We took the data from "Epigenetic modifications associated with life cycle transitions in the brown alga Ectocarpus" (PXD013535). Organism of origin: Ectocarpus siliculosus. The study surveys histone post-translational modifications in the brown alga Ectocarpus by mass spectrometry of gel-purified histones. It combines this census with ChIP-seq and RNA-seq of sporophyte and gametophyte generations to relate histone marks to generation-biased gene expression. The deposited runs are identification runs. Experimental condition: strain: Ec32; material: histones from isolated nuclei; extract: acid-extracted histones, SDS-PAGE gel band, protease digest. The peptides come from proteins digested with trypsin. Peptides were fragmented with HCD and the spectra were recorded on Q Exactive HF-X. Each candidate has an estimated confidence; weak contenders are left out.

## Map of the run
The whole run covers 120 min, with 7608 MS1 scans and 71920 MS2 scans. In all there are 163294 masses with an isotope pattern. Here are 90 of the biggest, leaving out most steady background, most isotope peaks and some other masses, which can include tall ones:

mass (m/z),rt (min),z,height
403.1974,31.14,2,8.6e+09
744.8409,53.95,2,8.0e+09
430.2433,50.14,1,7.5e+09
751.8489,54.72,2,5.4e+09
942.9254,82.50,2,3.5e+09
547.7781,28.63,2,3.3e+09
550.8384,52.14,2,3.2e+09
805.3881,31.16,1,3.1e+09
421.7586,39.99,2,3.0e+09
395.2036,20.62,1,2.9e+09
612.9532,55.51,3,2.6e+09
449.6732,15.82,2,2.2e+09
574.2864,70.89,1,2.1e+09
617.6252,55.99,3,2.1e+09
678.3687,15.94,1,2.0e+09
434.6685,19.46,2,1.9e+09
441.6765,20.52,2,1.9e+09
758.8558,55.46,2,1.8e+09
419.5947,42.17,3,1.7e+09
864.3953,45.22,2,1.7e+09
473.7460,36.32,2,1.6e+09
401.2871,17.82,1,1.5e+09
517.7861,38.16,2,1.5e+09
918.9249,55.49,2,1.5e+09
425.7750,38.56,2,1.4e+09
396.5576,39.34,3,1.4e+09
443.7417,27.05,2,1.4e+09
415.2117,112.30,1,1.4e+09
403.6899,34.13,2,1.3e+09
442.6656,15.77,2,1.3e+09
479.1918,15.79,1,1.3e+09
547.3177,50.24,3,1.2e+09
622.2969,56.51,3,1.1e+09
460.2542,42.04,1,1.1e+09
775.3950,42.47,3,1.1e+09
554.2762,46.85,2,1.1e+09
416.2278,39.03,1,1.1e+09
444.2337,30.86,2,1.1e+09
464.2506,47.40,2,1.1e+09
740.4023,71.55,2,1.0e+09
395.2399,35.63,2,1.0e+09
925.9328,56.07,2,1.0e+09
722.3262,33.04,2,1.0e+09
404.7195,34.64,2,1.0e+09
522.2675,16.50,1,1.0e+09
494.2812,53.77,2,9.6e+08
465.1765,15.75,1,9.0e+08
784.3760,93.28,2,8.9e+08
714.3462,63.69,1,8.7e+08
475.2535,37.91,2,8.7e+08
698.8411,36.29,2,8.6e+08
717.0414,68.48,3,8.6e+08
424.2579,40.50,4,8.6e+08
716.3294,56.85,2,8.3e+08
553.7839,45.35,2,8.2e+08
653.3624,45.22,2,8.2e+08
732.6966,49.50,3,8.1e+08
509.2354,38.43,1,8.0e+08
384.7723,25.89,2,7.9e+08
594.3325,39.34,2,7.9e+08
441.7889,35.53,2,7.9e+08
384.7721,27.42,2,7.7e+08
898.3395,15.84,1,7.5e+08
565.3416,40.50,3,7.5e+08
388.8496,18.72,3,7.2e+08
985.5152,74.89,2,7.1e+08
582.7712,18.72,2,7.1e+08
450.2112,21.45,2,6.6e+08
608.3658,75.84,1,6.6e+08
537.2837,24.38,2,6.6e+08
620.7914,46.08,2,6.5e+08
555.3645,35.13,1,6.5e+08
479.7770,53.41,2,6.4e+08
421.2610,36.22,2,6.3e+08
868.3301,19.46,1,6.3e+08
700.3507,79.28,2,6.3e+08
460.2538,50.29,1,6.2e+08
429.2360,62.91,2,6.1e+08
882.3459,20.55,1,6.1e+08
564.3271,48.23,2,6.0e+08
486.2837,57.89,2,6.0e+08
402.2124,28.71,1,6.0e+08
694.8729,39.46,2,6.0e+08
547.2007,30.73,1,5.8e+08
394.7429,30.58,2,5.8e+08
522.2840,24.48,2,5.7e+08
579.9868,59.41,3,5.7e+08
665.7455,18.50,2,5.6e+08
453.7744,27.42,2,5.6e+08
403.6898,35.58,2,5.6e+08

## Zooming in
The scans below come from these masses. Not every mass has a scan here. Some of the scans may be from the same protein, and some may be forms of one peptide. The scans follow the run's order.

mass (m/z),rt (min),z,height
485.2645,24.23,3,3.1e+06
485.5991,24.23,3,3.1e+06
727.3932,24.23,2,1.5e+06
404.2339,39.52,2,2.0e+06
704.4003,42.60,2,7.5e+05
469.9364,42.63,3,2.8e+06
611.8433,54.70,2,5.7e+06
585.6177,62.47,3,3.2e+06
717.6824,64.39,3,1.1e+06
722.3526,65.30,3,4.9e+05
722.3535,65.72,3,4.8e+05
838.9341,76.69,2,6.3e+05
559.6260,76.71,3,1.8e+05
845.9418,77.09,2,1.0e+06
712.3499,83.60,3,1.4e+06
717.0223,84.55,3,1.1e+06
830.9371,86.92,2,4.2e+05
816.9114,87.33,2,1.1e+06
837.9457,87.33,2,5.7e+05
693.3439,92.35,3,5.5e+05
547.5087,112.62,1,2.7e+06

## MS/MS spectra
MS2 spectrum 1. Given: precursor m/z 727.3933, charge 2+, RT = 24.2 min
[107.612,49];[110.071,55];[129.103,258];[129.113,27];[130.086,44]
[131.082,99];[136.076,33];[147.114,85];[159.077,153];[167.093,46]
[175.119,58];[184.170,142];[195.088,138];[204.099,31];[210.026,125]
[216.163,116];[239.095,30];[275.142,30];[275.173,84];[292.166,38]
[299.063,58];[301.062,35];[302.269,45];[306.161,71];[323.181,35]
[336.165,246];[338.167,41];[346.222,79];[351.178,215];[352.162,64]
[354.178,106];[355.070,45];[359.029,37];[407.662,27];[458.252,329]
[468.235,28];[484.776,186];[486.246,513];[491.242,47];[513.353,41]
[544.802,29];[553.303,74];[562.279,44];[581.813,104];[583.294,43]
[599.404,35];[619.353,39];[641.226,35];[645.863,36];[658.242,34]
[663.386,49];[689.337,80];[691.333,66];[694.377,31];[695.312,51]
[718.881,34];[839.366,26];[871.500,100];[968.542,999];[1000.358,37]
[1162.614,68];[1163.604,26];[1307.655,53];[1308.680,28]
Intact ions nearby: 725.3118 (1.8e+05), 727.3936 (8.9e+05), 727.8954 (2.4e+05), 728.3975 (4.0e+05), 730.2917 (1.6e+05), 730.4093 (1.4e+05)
Interpreted peaks:
110.07	imm H
129.10	y1-H2O
130.09	y1-NH3
131.08	internal AS-CO
136.08	imm Y
147.11	y1
159.08	internal AS
167.09	internal GH-CO
195.09	internal GH
275.14	b2-NH3
275.17	y3
292.17	b2
323.18	internal KGH
458.25	a4
468.24	b4-H2O
484.78	y10^2
486.25	b4
491.24	y5
553.30	y11^2
562.28	y6
581.81	y12^2
583.29	b5
645.86	y13^2
718.88	prec-NH3^2
871.50	y9
968.54	y10
1162.61	y12
1307.66	b13
Interpretation: YKGHPPVLASEGAK
Posterior probability: 99%

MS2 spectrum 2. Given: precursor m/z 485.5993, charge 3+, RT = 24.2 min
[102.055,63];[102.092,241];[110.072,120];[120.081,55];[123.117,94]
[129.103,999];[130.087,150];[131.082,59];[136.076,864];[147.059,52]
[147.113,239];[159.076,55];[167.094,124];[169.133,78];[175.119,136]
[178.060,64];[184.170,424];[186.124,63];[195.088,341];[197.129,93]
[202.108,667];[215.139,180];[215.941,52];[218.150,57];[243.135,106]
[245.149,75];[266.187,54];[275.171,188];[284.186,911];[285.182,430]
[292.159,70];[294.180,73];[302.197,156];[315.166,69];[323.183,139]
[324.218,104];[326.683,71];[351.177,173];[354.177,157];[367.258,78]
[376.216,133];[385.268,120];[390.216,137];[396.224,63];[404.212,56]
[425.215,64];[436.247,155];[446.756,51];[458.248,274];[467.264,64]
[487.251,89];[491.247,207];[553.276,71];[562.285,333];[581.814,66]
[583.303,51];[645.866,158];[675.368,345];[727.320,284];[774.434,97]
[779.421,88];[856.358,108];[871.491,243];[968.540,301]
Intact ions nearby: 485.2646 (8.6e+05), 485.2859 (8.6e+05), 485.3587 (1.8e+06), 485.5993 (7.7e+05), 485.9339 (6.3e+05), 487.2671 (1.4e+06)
Interpreted peaks:
102.06	imm E
110.07	imm H
129.10	y1-H2O
130.09	y1-NH3
136.08	imm Y
147.11	y1
218.15	y2
275.17	y3
294.18	internal PPV
323.18	internal KGH
390.22	b7^2
404.21	y4
436.25	y9^2
446.76	b8^2
491.25	y5
562.29	y6
581.81	y12^2
583.30	b5
645.87	y13^2
675.37	y7
774.43	y8
779.42	b7
871.49	y9
968.54	y10
Interpretation: YKGHPPVLASEGAK as its M+1 isotope
Posterior probability: 99%

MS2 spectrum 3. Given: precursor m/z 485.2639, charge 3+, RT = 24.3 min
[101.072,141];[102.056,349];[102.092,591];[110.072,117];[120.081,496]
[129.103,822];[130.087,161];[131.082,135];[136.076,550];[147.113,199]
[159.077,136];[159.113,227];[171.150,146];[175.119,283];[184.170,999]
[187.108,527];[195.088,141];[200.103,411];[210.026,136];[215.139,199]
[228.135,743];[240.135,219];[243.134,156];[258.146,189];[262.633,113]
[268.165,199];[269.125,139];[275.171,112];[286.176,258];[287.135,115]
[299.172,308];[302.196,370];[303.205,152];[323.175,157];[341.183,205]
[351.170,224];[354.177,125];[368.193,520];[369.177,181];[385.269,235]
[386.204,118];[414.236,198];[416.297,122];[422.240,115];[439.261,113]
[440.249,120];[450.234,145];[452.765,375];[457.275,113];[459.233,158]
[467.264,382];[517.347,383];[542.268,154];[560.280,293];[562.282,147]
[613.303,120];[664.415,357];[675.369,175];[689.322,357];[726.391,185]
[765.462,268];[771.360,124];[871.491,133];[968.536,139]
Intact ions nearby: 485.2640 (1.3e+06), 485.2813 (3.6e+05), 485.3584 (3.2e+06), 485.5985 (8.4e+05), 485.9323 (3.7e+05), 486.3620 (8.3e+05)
Same neutral mass as scan 1, in a different charge state and at about the same time. Shared peaks include scan 1's y1, y3, y6, y9 and y10.
Interpreted peaks:
102.06	imm E
110.07	imm H
129.10	y1-H2O
130.09	y1-NH3
136.08	imm Y
147.11	y1
258.15	y3-NH3
275.17	y3
386.20	y4-H2O
562.28	y6
675.37	y7
871.49	y9
968.54	y10
Interpretation: YKGHPPVLASEGAK
Posterior probability: 90%

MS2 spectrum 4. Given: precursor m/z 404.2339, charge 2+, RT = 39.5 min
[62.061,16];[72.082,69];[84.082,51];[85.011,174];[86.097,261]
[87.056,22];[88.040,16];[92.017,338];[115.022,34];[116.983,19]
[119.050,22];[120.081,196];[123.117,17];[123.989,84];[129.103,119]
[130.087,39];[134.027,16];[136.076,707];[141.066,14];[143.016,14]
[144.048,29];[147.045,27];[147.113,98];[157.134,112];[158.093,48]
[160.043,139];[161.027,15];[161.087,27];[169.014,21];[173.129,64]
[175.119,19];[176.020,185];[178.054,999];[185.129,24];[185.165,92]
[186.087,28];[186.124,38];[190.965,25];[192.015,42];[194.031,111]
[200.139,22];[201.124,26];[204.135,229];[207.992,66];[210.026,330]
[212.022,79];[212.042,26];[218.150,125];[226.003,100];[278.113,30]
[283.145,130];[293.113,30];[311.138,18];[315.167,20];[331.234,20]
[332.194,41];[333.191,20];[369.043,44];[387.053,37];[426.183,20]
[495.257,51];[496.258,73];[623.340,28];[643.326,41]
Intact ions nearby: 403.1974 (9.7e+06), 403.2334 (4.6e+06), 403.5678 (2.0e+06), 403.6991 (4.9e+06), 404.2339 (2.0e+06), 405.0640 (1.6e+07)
Interpreted peaks:
84.08	imm K-NH3
86.10	imm L/I
129.10	y1-H2O
130.09	y1-NH3
136.08	imm Y
147.11	y1
157.13	a2
185.13	b2
200.14	y2-H2O
201.12	y2-NH3
218.15	y2
331.23	y3
623.34	y5
Interpretation: IAEYLAK
Posterior probability: 45%
Alternative assignments: something unlisted (confidence 55%)

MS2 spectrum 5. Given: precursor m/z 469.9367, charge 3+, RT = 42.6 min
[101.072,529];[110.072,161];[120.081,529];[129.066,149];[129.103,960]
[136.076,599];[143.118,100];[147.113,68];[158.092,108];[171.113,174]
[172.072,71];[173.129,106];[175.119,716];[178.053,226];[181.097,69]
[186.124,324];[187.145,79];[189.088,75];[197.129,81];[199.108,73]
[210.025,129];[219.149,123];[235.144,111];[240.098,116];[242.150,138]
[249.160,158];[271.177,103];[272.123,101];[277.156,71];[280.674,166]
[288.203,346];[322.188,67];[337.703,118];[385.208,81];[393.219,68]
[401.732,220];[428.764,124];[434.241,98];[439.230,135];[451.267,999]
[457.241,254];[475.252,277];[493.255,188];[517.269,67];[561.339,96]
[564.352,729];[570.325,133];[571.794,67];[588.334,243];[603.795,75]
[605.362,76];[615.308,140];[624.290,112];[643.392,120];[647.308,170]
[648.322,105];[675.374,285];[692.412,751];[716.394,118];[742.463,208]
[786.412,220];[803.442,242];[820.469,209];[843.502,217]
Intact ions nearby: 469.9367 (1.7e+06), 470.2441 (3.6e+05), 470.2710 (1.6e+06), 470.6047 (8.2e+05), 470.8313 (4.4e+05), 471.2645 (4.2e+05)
Interpreted peaks:
101.07	imm Q
136.08	imm Y
158.09	y1-NH3
175.12	y1
186.12	b2
189.09	internal TS
242.15	internal LQ
249.16	internal LY-CO
271.18	y2-NH3
277.16	internal LY
288.20	y2
434.24	y3-NH3
451.27	y3
457.24	b5-H2O
475.25	b5
564.35	y4
570.33	b6-H2O
588.33	b6
692.41	y5
716.39	b7
803.44	y6-NH3
820.47	y6
Interpretation: GKTSTLQQLYIR
Posterior probability: 99%

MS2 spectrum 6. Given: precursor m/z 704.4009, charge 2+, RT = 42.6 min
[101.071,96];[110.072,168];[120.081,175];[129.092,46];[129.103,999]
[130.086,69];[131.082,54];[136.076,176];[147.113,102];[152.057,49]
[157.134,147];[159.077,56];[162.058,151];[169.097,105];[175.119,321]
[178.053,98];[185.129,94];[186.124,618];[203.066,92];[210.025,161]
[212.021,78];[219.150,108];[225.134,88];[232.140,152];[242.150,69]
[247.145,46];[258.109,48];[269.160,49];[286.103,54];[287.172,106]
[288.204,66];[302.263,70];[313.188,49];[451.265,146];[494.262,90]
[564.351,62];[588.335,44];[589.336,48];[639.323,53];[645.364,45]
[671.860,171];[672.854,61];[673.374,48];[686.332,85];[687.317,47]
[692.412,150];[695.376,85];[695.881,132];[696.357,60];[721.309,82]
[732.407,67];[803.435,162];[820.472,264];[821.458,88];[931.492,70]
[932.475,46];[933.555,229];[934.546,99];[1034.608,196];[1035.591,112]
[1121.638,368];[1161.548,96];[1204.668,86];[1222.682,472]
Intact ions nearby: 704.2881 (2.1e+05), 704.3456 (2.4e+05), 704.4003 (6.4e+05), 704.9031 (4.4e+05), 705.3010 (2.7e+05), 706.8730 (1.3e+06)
Same neutral mass as scan 5, in a different charge state and at about the same time. The peaks in common include scan 5's b2, b6, y1, y2, y3, y4, y5 and y6.
Interpreted peaks:
101.07	imm Q
136.08	imm Y
169.10	b2-NH3
175.12	y1
186.12	b2
242.15	internal LQ
269.16	b3-H2O
287.17	b3
288.20	y2
451.27	y3
564.35	y4
588.34	b6
692.41	y5
820.47	y6
933.56	y7
1034.61	y8
1121.64	y9
1204.67	y10-H2O
1222.68	y10
Interpretation: GKTSTLQQLYIR
Posterior probability: 99%

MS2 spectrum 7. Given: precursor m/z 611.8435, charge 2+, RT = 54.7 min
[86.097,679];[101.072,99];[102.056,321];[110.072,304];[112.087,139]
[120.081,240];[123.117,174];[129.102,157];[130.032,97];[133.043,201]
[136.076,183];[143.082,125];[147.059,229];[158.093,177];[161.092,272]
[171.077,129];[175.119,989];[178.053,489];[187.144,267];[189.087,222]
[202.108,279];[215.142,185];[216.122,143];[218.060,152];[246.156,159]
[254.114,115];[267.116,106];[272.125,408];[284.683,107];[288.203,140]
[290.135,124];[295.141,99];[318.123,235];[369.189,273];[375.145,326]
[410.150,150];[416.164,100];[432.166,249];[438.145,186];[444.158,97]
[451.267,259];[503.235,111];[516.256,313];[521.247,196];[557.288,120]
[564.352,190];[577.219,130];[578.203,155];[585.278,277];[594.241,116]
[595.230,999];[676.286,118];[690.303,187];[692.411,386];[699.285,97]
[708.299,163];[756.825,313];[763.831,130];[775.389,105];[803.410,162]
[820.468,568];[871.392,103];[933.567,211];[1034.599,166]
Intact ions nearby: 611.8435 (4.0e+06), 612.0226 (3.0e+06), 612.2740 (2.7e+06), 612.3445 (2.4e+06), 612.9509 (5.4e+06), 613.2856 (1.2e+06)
Against scan 6, the neutral mass is about 185.11 Da lighter. Shared peaks include scan 6's y1, y2, y3, y4, y5, y6 and y8.
Interpreted peaks:
86.10	imm L/I
101.07	imm Q
112.09	imm R-NH3
136.08	imm Y
158.09	y1-NH3
161.09	a2
171.08	b2-H2O
175.12	y1
189.09	b2
272.13	b3-H2O
288.20	y2
290.14	b3
451.27	y3
564.35	y4
692.41	y5
820.47	y6
1034.60	y8
Interpretation: TSTLQQLYIR
Posterior probability: 99%

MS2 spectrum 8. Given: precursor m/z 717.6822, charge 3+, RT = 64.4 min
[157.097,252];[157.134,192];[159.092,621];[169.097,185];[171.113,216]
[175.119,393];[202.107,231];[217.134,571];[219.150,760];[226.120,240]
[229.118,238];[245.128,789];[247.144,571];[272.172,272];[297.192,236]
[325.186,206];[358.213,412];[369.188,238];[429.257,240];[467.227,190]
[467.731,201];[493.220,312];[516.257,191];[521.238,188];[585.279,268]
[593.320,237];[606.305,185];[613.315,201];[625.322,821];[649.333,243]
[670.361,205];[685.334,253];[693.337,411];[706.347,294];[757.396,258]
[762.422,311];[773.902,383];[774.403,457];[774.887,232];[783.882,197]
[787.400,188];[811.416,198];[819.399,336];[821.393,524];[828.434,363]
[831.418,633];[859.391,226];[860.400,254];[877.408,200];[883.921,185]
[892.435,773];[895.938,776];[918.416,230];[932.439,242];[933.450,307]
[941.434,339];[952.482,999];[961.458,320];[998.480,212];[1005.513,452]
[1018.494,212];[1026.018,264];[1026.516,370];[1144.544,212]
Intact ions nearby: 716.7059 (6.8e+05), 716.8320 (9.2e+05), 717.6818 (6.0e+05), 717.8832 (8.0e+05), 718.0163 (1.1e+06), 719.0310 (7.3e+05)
Interpreted peaks:
157.10	b2
521.24	y4
649.33	y5
762.42	y6
783.88	y13^2
787.40	y14-CH4SO^2
819.40	y14^2
883.92	y15^2
932.44	y16-H2O^2
941.43	y16^2
Interpretation: GVLDEAEDSM[Oxidation]NLVLKDC[Carbamidomethyl]VK
Posterior probability: 90%

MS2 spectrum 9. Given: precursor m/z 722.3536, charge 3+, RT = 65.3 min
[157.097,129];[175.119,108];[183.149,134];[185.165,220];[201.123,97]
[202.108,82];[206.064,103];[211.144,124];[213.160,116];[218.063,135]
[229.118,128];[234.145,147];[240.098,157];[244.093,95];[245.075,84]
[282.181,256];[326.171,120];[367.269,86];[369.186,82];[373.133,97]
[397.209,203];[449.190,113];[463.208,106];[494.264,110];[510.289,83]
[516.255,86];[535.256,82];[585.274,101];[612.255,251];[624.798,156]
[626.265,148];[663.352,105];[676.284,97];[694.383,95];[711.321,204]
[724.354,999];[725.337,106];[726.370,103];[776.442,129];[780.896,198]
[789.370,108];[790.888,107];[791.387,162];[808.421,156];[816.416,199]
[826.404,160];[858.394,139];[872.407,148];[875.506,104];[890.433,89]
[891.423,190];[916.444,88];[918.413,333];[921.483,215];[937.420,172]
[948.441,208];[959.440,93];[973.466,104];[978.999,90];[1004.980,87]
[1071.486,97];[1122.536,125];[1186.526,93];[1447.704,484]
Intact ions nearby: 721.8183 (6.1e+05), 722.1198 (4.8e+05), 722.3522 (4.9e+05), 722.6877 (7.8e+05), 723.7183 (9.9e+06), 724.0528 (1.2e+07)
Interpreted peaks:
157.10	b2
202.11	y3-NH3^2
535.26	y4
663.35	y5
726.37	y12^2
776.44	y6
790.89	y13^2
791.39	y13^2+i
826.40	y14^2
875.51	y7
916.44	y16-CH4SO^2
948.44	y16^2
1004.98	y17^2
Interpretation: GVLDEAEDSM[Oxidation]NLVLKDC[Propionamide]VK
Posterior probability: 40%
Alternative assignments: something unlisted (confidence 60%)

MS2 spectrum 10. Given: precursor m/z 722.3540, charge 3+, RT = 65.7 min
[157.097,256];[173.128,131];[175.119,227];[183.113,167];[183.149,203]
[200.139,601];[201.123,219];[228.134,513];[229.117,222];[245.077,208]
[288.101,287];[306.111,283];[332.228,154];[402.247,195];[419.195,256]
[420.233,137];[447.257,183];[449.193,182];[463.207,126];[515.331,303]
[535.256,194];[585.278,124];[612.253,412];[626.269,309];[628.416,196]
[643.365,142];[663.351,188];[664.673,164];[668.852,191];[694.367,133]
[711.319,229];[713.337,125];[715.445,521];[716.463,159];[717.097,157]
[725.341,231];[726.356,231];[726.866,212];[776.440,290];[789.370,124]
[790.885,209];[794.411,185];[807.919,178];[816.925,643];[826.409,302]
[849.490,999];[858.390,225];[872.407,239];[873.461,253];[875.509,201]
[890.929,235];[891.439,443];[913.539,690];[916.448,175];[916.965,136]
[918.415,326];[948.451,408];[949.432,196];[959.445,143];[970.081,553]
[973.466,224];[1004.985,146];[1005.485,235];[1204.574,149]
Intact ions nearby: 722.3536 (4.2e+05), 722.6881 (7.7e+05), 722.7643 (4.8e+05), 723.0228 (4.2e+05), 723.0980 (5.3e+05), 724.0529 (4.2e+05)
Against scan 8, the neutral mass is about 14.02 Da heavier. Recurring here: that scan's b2. Shifted by that mass, divided by the ion's charge: scan 8's y4 to 535.26, y5 to 663.35, y6 to 776.44, y13^2 to 790.89, y14^2 to 826.41.
Interpreted peaks:
157.10	b2
420.23	y3
535.26	y4
585.28	b6
663.35	y5
668.85	y11^2
694.37	y12-CH4SO^2
726.36	y12^2
776.44	y6
790.89	y13^2
794.41	y14-CH4SO^2
826.41	y14^2
875.51	y7
890.93	y15^2
891.44	y15^2+i
916.45	y16-CH4SO^2
948.45	y16^2
1004.99	y17^2
1005.49	y17^2+i
Interpretation: GVLDEAEDSM[Oxidation]NLVLKDC[Carbamidomethyl]VK[Methyl]
Posterior probability: 95%
Alternative assignments: GVLDEAEDSM[Oxidation]NLVLK[Methyl]DC[Carbamidomethyl]VK (confidence 5%)

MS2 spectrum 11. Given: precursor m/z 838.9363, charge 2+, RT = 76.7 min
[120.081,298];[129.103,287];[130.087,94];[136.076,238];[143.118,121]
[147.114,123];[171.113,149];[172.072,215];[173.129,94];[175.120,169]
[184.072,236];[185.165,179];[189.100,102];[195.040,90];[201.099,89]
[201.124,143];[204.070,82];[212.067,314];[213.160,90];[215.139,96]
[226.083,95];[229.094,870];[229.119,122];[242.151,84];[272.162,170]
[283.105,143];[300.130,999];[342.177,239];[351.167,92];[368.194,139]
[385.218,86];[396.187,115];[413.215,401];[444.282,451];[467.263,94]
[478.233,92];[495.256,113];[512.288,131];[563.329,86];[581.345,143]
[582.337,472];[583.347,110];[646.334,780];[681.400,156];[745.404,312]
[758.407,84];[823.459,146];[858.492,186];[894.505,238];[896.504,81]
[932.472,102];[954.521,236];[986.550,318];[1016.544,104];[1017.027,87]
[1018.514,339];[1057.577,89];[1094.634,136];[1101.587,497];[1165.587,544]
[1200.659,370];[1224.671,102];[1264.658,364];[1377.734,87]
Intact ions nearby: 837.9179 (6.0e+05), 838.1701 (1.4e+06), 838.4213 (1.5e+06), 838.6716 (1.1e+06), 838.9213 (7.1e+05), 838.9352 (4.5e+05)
Interpreted peaks:
120.08	imm F
172.07	b2
175.12	y1
283.11	b3-NH3
300.13	b3
385.22	a4
396.19	b4-NH3
413.22	b4
495.26	b5-NH3
512.29	b5
582.34	y5-CH4SO
646.33	y5
745.40	y6
858.49	y7
932.47	b8
954.52	y8-CH4SO
1018.51	y8
1101.59	y9-CH4SO
1165.59	y9
1200.66	y10-CH4SO
1264.66	y10
1377.73	y11
Interpretation: GNQIVFC[Carbamidomethyl]IVPNM[Oxidation]LR
Posterior probability: 99%
Probably mixed in: NNITGLVDYM[Oxidation]KNPTTYDGLESIAEIHPSIK, charge 4, m/z 838.17; its peaks: y1 147.11, b2 229.09, b3 342.18, y4 444.28, y5 581.35, y8 894.51

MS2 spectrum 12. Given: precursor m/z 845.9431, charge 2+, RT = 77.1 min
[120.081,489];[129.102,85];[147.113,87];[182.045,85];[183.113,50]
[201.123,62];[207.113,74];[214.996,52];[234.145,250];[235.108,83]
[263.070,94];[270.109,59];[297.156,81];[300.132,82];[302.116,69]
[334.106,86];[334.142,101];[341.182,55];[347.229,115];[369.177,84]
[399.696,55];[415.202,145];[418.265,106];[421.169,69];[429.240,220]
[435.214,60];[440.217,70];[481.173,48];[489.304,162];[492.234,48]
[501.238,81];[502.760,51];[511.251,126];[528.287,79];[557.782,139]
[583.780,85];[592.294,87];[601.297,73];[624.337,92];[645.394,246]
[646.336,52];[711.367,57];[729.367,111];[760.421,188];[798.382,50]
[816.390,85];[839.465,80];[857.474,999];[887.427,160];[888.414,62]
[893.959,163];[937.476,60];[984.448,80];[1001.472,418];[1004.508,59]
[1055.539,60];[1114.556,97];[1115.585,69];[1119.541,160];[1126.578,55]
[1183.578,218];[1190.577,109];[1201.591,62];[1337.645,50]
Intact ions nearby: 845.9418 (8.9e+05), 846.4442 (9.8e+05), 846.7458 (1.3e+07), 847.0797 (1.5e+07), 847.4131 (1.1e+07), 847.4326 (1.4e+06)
Interpreted peaks:
129.10	y1-H2O
147.11	y1
234.15	y2
418.27	y4
888.41	b8
Interpretation: TATEEEARREVLASK as its M+1 isotope
Posterior probability: 35%
Alternative assignments: something unlisted (confidence 65%)

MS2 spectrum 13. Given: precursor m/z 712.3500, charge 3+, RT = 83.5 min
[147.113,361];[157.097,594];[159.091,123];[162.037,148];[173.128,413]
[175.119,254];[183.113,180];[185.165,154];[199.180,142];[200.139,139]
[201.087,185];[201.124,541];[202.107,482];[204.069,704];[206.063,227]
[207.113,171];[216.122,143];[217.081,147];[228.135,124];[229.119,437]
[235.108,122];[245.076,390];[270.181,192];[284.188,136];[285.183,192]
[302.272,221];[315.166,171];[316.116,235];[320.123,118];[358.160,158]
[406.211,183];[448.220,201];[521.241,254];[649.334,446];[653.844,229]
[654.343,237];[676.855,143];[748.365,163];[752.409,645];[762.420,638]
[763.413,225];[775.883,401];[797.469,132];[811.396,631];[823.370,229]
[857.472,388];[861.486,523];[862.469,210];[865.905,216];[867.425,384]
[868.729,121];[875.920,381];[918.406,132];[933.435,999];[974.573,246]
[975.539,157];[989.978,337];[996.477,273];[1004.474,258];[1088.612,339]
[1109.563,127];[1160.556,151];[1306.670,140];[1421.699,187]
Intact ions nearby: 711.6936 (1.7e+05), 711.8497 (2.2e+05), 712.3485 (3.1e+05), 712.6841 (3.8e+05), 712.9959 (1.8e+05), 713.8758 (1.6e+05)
Relative to scan 8, this peptide measures about 16.00 Da lighter. Shared peaks include that scan's b2, y4, y5 and y6. Shifted by that mass, divided by the ion's charge: that scan's y13^2 to 775.88, y14^2 to 811.40, y15^2 to 875.92, y16^2 to 933.44.
Interpreted peaks:
147.11	y1
157.10	b2
200.14	internal NL-CO
201.09	internal EA
201.12	internal LD-CO
217.08	internal DE-CO
228.14	internal NL
229.12	internal LD
245.08	internal DE
270.18	b3
316.12	internal DEA
358.16	internal LDE
406.21	y3
521.24	y4
649.33	y5
653.84	y11^2
654.34	y11^2+i
762.42	y6
775.88	y13^2
811.40	y14^2
861.49	y7
875.92	y15^2
933.44	y16^2
974.57	y8
989.98	y17^2
1088.61	y9
1306.67	y11
1421.70	y12
Interpretation: GVLDEAEDSMNLVLKDC[Carbamidomethyl]VK
Posterior probability: 99%

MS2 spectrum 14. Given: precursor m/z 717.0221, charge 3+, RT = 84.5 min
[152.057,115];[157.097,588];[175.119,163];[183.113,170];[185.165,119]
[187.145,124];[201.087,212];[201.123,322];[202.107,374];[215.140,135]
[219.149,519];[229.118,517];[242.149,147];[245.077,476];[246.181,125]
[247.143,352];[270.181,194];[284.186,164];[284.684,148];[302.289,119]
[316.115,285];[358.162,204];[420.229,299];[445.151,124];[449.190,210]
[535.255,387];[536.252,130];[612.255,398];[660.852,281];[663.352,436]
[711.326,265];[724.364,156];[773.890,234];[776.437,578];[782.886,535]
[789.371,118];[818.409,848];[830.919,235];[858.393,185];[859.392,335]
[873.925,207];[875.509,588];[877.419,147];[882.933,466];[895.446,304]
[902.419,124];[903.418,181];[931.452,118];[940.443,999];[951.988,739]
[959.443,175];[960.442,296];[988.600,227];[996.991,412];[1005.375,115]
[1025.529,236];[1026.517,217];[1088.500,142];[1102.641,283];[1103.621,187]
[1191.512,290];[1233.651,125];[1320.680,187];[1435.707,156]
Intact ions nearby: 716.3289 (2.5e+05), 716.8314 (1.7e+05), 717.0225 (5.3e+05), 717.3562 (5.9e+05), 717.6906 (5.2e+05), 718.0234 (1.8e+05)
Against scan 13, the neutral mass is about 14.02 Da heavier. The peaks in common include that scan's b2 and b3. Shifted by that mass: that scan's y3 to 420.23, y4 to 535.26, y5 to 663.35, y6 to 776.44, y7 to 875.51.
Interpreted peaks:
157.10	b2
201.09	internal EA
201.12	internal LD-CO
202.11	y3-NH3^2
229.12	internal LD
245.08	internal DE
270.18	b3
316.12	internal DEA
358.16	internal LDE
420.23	y3
535.26	y4
660.85	y11^2
663.35	y5
773.89	y13-H2O^2
776.44	y6
782.89	y13^2
818.41	y14^2
873.93	y15-H2O^2
875.51	y7
882.93	y15^2
931.45	y16-H2O^2
940.44	y16^2
988.60	y8
996.99	y17^2
1102.64	y9
1233.65	y10
1320.68	y11
1435.71	y12
Interpretation: GVLDEAEDSMNLVLKDC[Carbamidomethyl]VK[Methyl]
Posterior probability: 80%
Alternative assignments: GVLDEAEDSMNLVLK[Methyl]DC[Carbamidomethyl]VK (confidence 15%)

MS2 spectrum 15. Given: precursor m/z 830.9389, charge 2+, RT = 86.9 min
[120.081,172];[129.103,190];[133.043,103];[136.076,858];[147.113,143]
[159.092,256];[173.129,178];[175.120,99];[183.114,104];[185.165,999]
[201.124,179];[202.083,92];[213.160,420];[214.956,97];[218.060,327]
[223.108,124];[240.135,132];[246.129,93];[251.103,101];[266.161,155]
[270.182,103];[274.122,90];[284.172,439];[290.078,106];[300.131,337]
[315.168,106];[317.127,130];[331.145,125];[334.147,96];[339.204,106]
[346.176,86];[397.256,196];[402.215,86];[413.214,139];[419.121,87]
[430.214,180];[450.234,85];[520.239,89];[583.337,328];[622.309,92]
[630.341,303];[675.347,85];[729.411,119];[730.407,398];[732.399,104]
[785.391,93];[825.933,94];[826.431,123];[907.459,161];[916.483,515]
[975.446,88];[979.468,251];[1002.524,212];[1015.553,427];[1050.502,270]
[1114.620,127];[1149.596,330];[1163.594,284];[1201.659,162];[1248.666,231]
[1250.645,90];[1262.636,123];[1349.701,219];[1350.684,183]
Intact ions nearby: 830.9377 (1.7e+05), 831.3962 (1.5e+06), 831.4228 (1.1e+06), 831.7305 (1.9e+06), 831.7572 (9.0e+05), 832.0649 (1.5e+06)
Against scan 11, this peptide measures about 15.99 Da lighter. The peaks in common include that scan's b3, b4 and y1. Shifted by that mass: that scan's y5 to 630.34, y6 to 729.41, y8 to 1002.52, y9 to 1149.60, y10 to 1248.67.
Interpreted peaks:
120.08	imm F
133.04	imm C(cam)
175.12	y1
300.13	b3
402.22	y3-NH3
413.21	b4
630.34	y5
729.41	y6
1002.52	y8
1149.60	y9
1248.67	y10
Interpretation: GNQIVFC[Carbamidomethyl]IVPNMLR
Posterior probability: 99%

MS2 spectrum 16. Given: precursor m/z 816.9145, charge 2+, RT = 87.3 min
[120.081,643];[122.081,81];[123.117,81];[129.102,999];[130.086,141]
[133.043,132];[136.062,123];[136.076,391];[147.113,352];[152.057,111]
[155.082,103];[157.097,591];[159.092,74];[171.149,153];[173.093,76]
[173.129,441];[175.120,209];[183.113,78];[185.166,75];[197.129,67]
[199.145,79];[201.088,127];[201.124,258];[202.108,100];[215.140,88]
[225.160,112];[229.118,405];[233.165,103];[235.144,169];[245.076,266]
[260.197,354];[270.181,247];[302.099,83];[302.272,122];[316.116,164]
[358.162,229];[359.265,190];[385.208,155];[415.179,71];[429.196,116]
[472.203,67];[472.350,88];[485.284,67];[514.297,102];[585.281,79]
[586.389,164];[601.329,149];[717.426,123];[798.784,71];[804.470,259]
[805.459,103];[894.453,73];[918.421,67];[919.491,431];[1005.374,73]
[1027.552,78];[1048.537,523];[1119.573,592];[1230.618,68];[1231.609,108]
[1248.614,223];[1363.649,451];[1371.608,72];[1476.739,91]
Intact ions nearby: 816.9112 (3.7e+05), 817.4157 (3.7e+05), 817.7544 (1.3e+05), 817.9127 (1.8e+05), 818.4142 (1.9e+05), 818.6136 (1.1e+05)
Relative to scan 13, the neutral mass is about 502.21 Da lighter. The peaks in common include that scan's b2, b3 and y1. Moved by the same mass: that scan's y7 to 359.27 (y3 here), y8 to 472.35 (y4 here), y9 to 586.39 (y5 here), y11 to 804.47 (y7 here), y12 to 919.49 (y8 here).
Interpreted peaks:
129.10	a2
130.09	y1-NH3
147.11	y1
157.10	b2
173.09	internal EA-CO
201.09	internal EA
201.12	internal LD-CO
229.12	internal LD
245.08	internal DE
260.20	y2
270.18	b3
316.12	internal DEA
358.16	internal LDE
359.27	y3
385.21	b4
429.20	internal LDEA
472.35	y4
585.28	b6
586.39	y5
717.43	y6
804.47	y7
919.49	y8
1048.54	y9
1119.57	y10
1248.61	y11
1363.65	y12
1476.74	y13
Interpretation: GVLDEAEDSMNLVLK
Posterior probability: 99%

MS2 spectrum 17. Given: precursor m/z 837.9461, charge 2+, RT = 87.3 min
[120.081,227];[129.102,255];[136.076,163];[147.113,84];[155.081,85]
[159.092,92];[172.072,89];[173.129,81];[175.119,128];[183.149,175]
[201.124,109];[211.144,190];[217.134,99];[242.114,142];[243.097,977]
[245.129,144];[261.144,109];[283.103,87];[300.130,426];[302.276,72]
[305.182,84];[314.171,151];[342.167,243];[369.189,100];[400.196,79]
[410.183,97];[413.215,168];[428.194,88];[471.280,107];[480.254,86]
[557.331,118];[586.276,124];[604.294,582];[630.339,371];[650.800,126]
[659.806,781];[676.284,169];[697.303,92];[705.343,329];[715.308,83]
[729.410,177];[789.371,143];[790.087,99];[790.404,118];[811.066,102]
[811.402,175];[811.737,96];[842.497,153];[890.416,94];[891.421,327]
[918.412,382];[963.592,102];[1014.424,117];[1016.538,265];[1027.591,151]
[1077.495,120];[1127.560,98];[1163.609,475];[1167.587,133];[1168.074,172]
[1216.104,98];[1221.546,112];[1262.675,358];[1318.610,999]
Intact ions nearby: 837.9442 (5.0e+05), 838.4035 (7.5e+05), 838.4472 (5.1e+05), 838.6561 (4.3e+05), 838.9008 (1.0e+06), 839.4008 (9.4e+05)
Relative to scan 15, this peptide measures about 14.01 Da heavier. Recurring here: scan 15's b3 and b4. Shifted by that mass: scan 15's y8 to 1016.54, y9 to 1163.61, y10 to 1262.68.
Interpreted peaks:
120.08	imm F
172.07	b2
283.10	b3-NH3
300.13	b3
413.22	b4
1016.54	y8
1163.61	y9
1262.68	y10
Interpretation: GNQIVFC[Carbamidomethyl]IVPNMLR[Methyl]
Posterior probability: 75%
Alternative assignments: something unlisted (confidence 25%)

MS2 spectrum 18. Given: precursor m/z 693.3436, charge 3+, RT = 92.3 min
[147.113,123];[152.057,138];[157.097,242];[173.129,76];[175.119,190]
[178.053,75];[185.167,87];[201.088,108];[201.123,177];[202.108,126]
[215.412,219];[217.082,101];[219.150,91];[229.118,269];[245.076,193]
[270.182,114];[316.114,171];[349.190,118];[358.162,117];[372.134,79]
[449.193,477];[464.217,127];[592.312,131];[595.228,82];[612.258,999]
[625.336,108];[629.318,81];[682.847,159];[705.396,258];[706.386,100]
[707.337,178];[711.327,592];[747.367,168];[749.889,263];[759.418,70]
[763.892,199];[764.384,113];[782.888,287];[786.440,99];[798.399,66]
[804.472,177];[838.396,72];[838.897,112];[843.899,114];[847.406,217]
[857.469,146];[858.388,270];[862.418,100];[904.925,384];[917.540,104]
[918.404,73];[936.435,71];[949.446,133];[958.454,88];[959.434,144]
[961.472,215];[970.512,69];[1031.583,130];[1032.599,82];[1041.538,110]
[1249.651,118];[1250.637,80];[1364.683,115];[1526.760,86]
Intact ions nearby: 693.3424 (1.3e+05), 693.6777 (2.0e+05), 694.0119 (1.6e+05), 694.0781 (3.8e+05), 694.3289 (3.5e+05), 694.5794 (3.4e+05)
Against scan 13, the neutral mass is about 57.02 Da lighter. Recurring here: scan 13's b2, b3 and y1. Shifted by that mass: that scan's y3 to 349.19, y4 to 464.22, y5 to 592.31, y6 to 705.40, y7 to 804.47.
Interpreted peaks:
147.11	y1
157.10	b2
270.18	b3
316.11	internal DEA
349.19	y3
358.16	internal LDE
464.22	y4
592.31	y5
625.34	y11^2
682.85	y12^2
705.40	y6
747.37	y13^2
782.89	y14^2
786.44	y7-H2O
804.47	y7
838.40	y15-H2O^2
838.90	y15-NH3^2
847.41	y15^2
904.93	y16^2
917.54	y8
961.47	y17^2
1031.58	y9
1249.65	y11
1364.68	y12
Interpretation: GVLDEAEDSMNLVLKDCVK
Posterior probability: 99%

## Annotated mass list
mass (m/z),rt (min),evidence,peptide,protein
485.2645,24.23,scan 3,YKGHPPVLASEGAK,SmD3
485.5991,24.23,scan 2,YKGHPPVLASEGAK as its M+1 isotope,SmD3
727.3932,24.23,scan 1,YKGHPPVLASEGAK,SmD3
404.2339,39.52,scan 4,IAEYLAK (only a guess),-
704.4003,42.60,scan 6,GKTSTLQQLYIR,SmD3
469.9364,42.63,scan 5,GKTSTLQQLYIR,SmD3
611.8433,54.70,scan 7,TSTLQQLYIR,SmD3
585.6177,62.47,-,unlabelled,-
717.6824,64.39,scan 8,GVLDEAEDSM[Oxidation]NLVLKDC[Carbamidomethyl]VK,SmD3
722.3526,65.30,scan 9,GVLDEAEDSM[Oxidation]NLVLKDC[Propionamide]VK (only a guess),"SmD3, if the peptide is right"
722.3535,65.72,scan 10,GVLDEAEDSM[Oxidation]NLVLKDC[Carbamidomethyl]VK[Methyl] (site uncertain),SmD3
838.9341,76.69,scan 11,GNQIVFC[Carbamidomethyl]IVPNM[Oxidation]LR,SmD3
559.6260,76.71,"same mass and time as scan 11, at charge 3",GNQIVFC[Carbamidomethyl]IVPNM[Oxidation]LR,SmD3
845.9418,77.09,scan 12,TATEEEARREVLASK as its M+1 isotope (only a guess),-
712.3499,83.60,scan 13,GVLDEAEDSMNLVLKDC[Carbamidomethyl]VK,SmD3
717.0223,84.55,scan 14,GVLDEAEDSMNLVLKDC[Carbamidomethyl]VK[Methyl] (site uncertain),SmD3
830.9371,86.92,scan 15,GNQIVFC[Carbamidomethyl]IVPNMLR,SmD3
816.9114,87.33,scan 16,GVLDEAEDSMNLVLK,SmD3
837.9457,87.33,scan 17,GNQIVFC[Carbamidomethyl]IVPNMLR[Methyl] (uncertain),"SmD3, if the peptide is right"
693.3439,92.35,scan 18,GVLDEAEDSMNLVLKDCVK,SmD3
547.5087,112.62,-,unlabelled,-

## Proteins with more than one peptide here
- Scans 1, 2, 3, 5, 6, 7, 8, 10, 11, 13, 14, 15, 16 and 18: 6 peptides of Small nuclear ribonucleoprotein Sm D3 (SmD3, D7FT20). These scans cover residues 26-44, 49-74 and 88-101 of its 177 residues. Scans 9 and 17 may belong here too.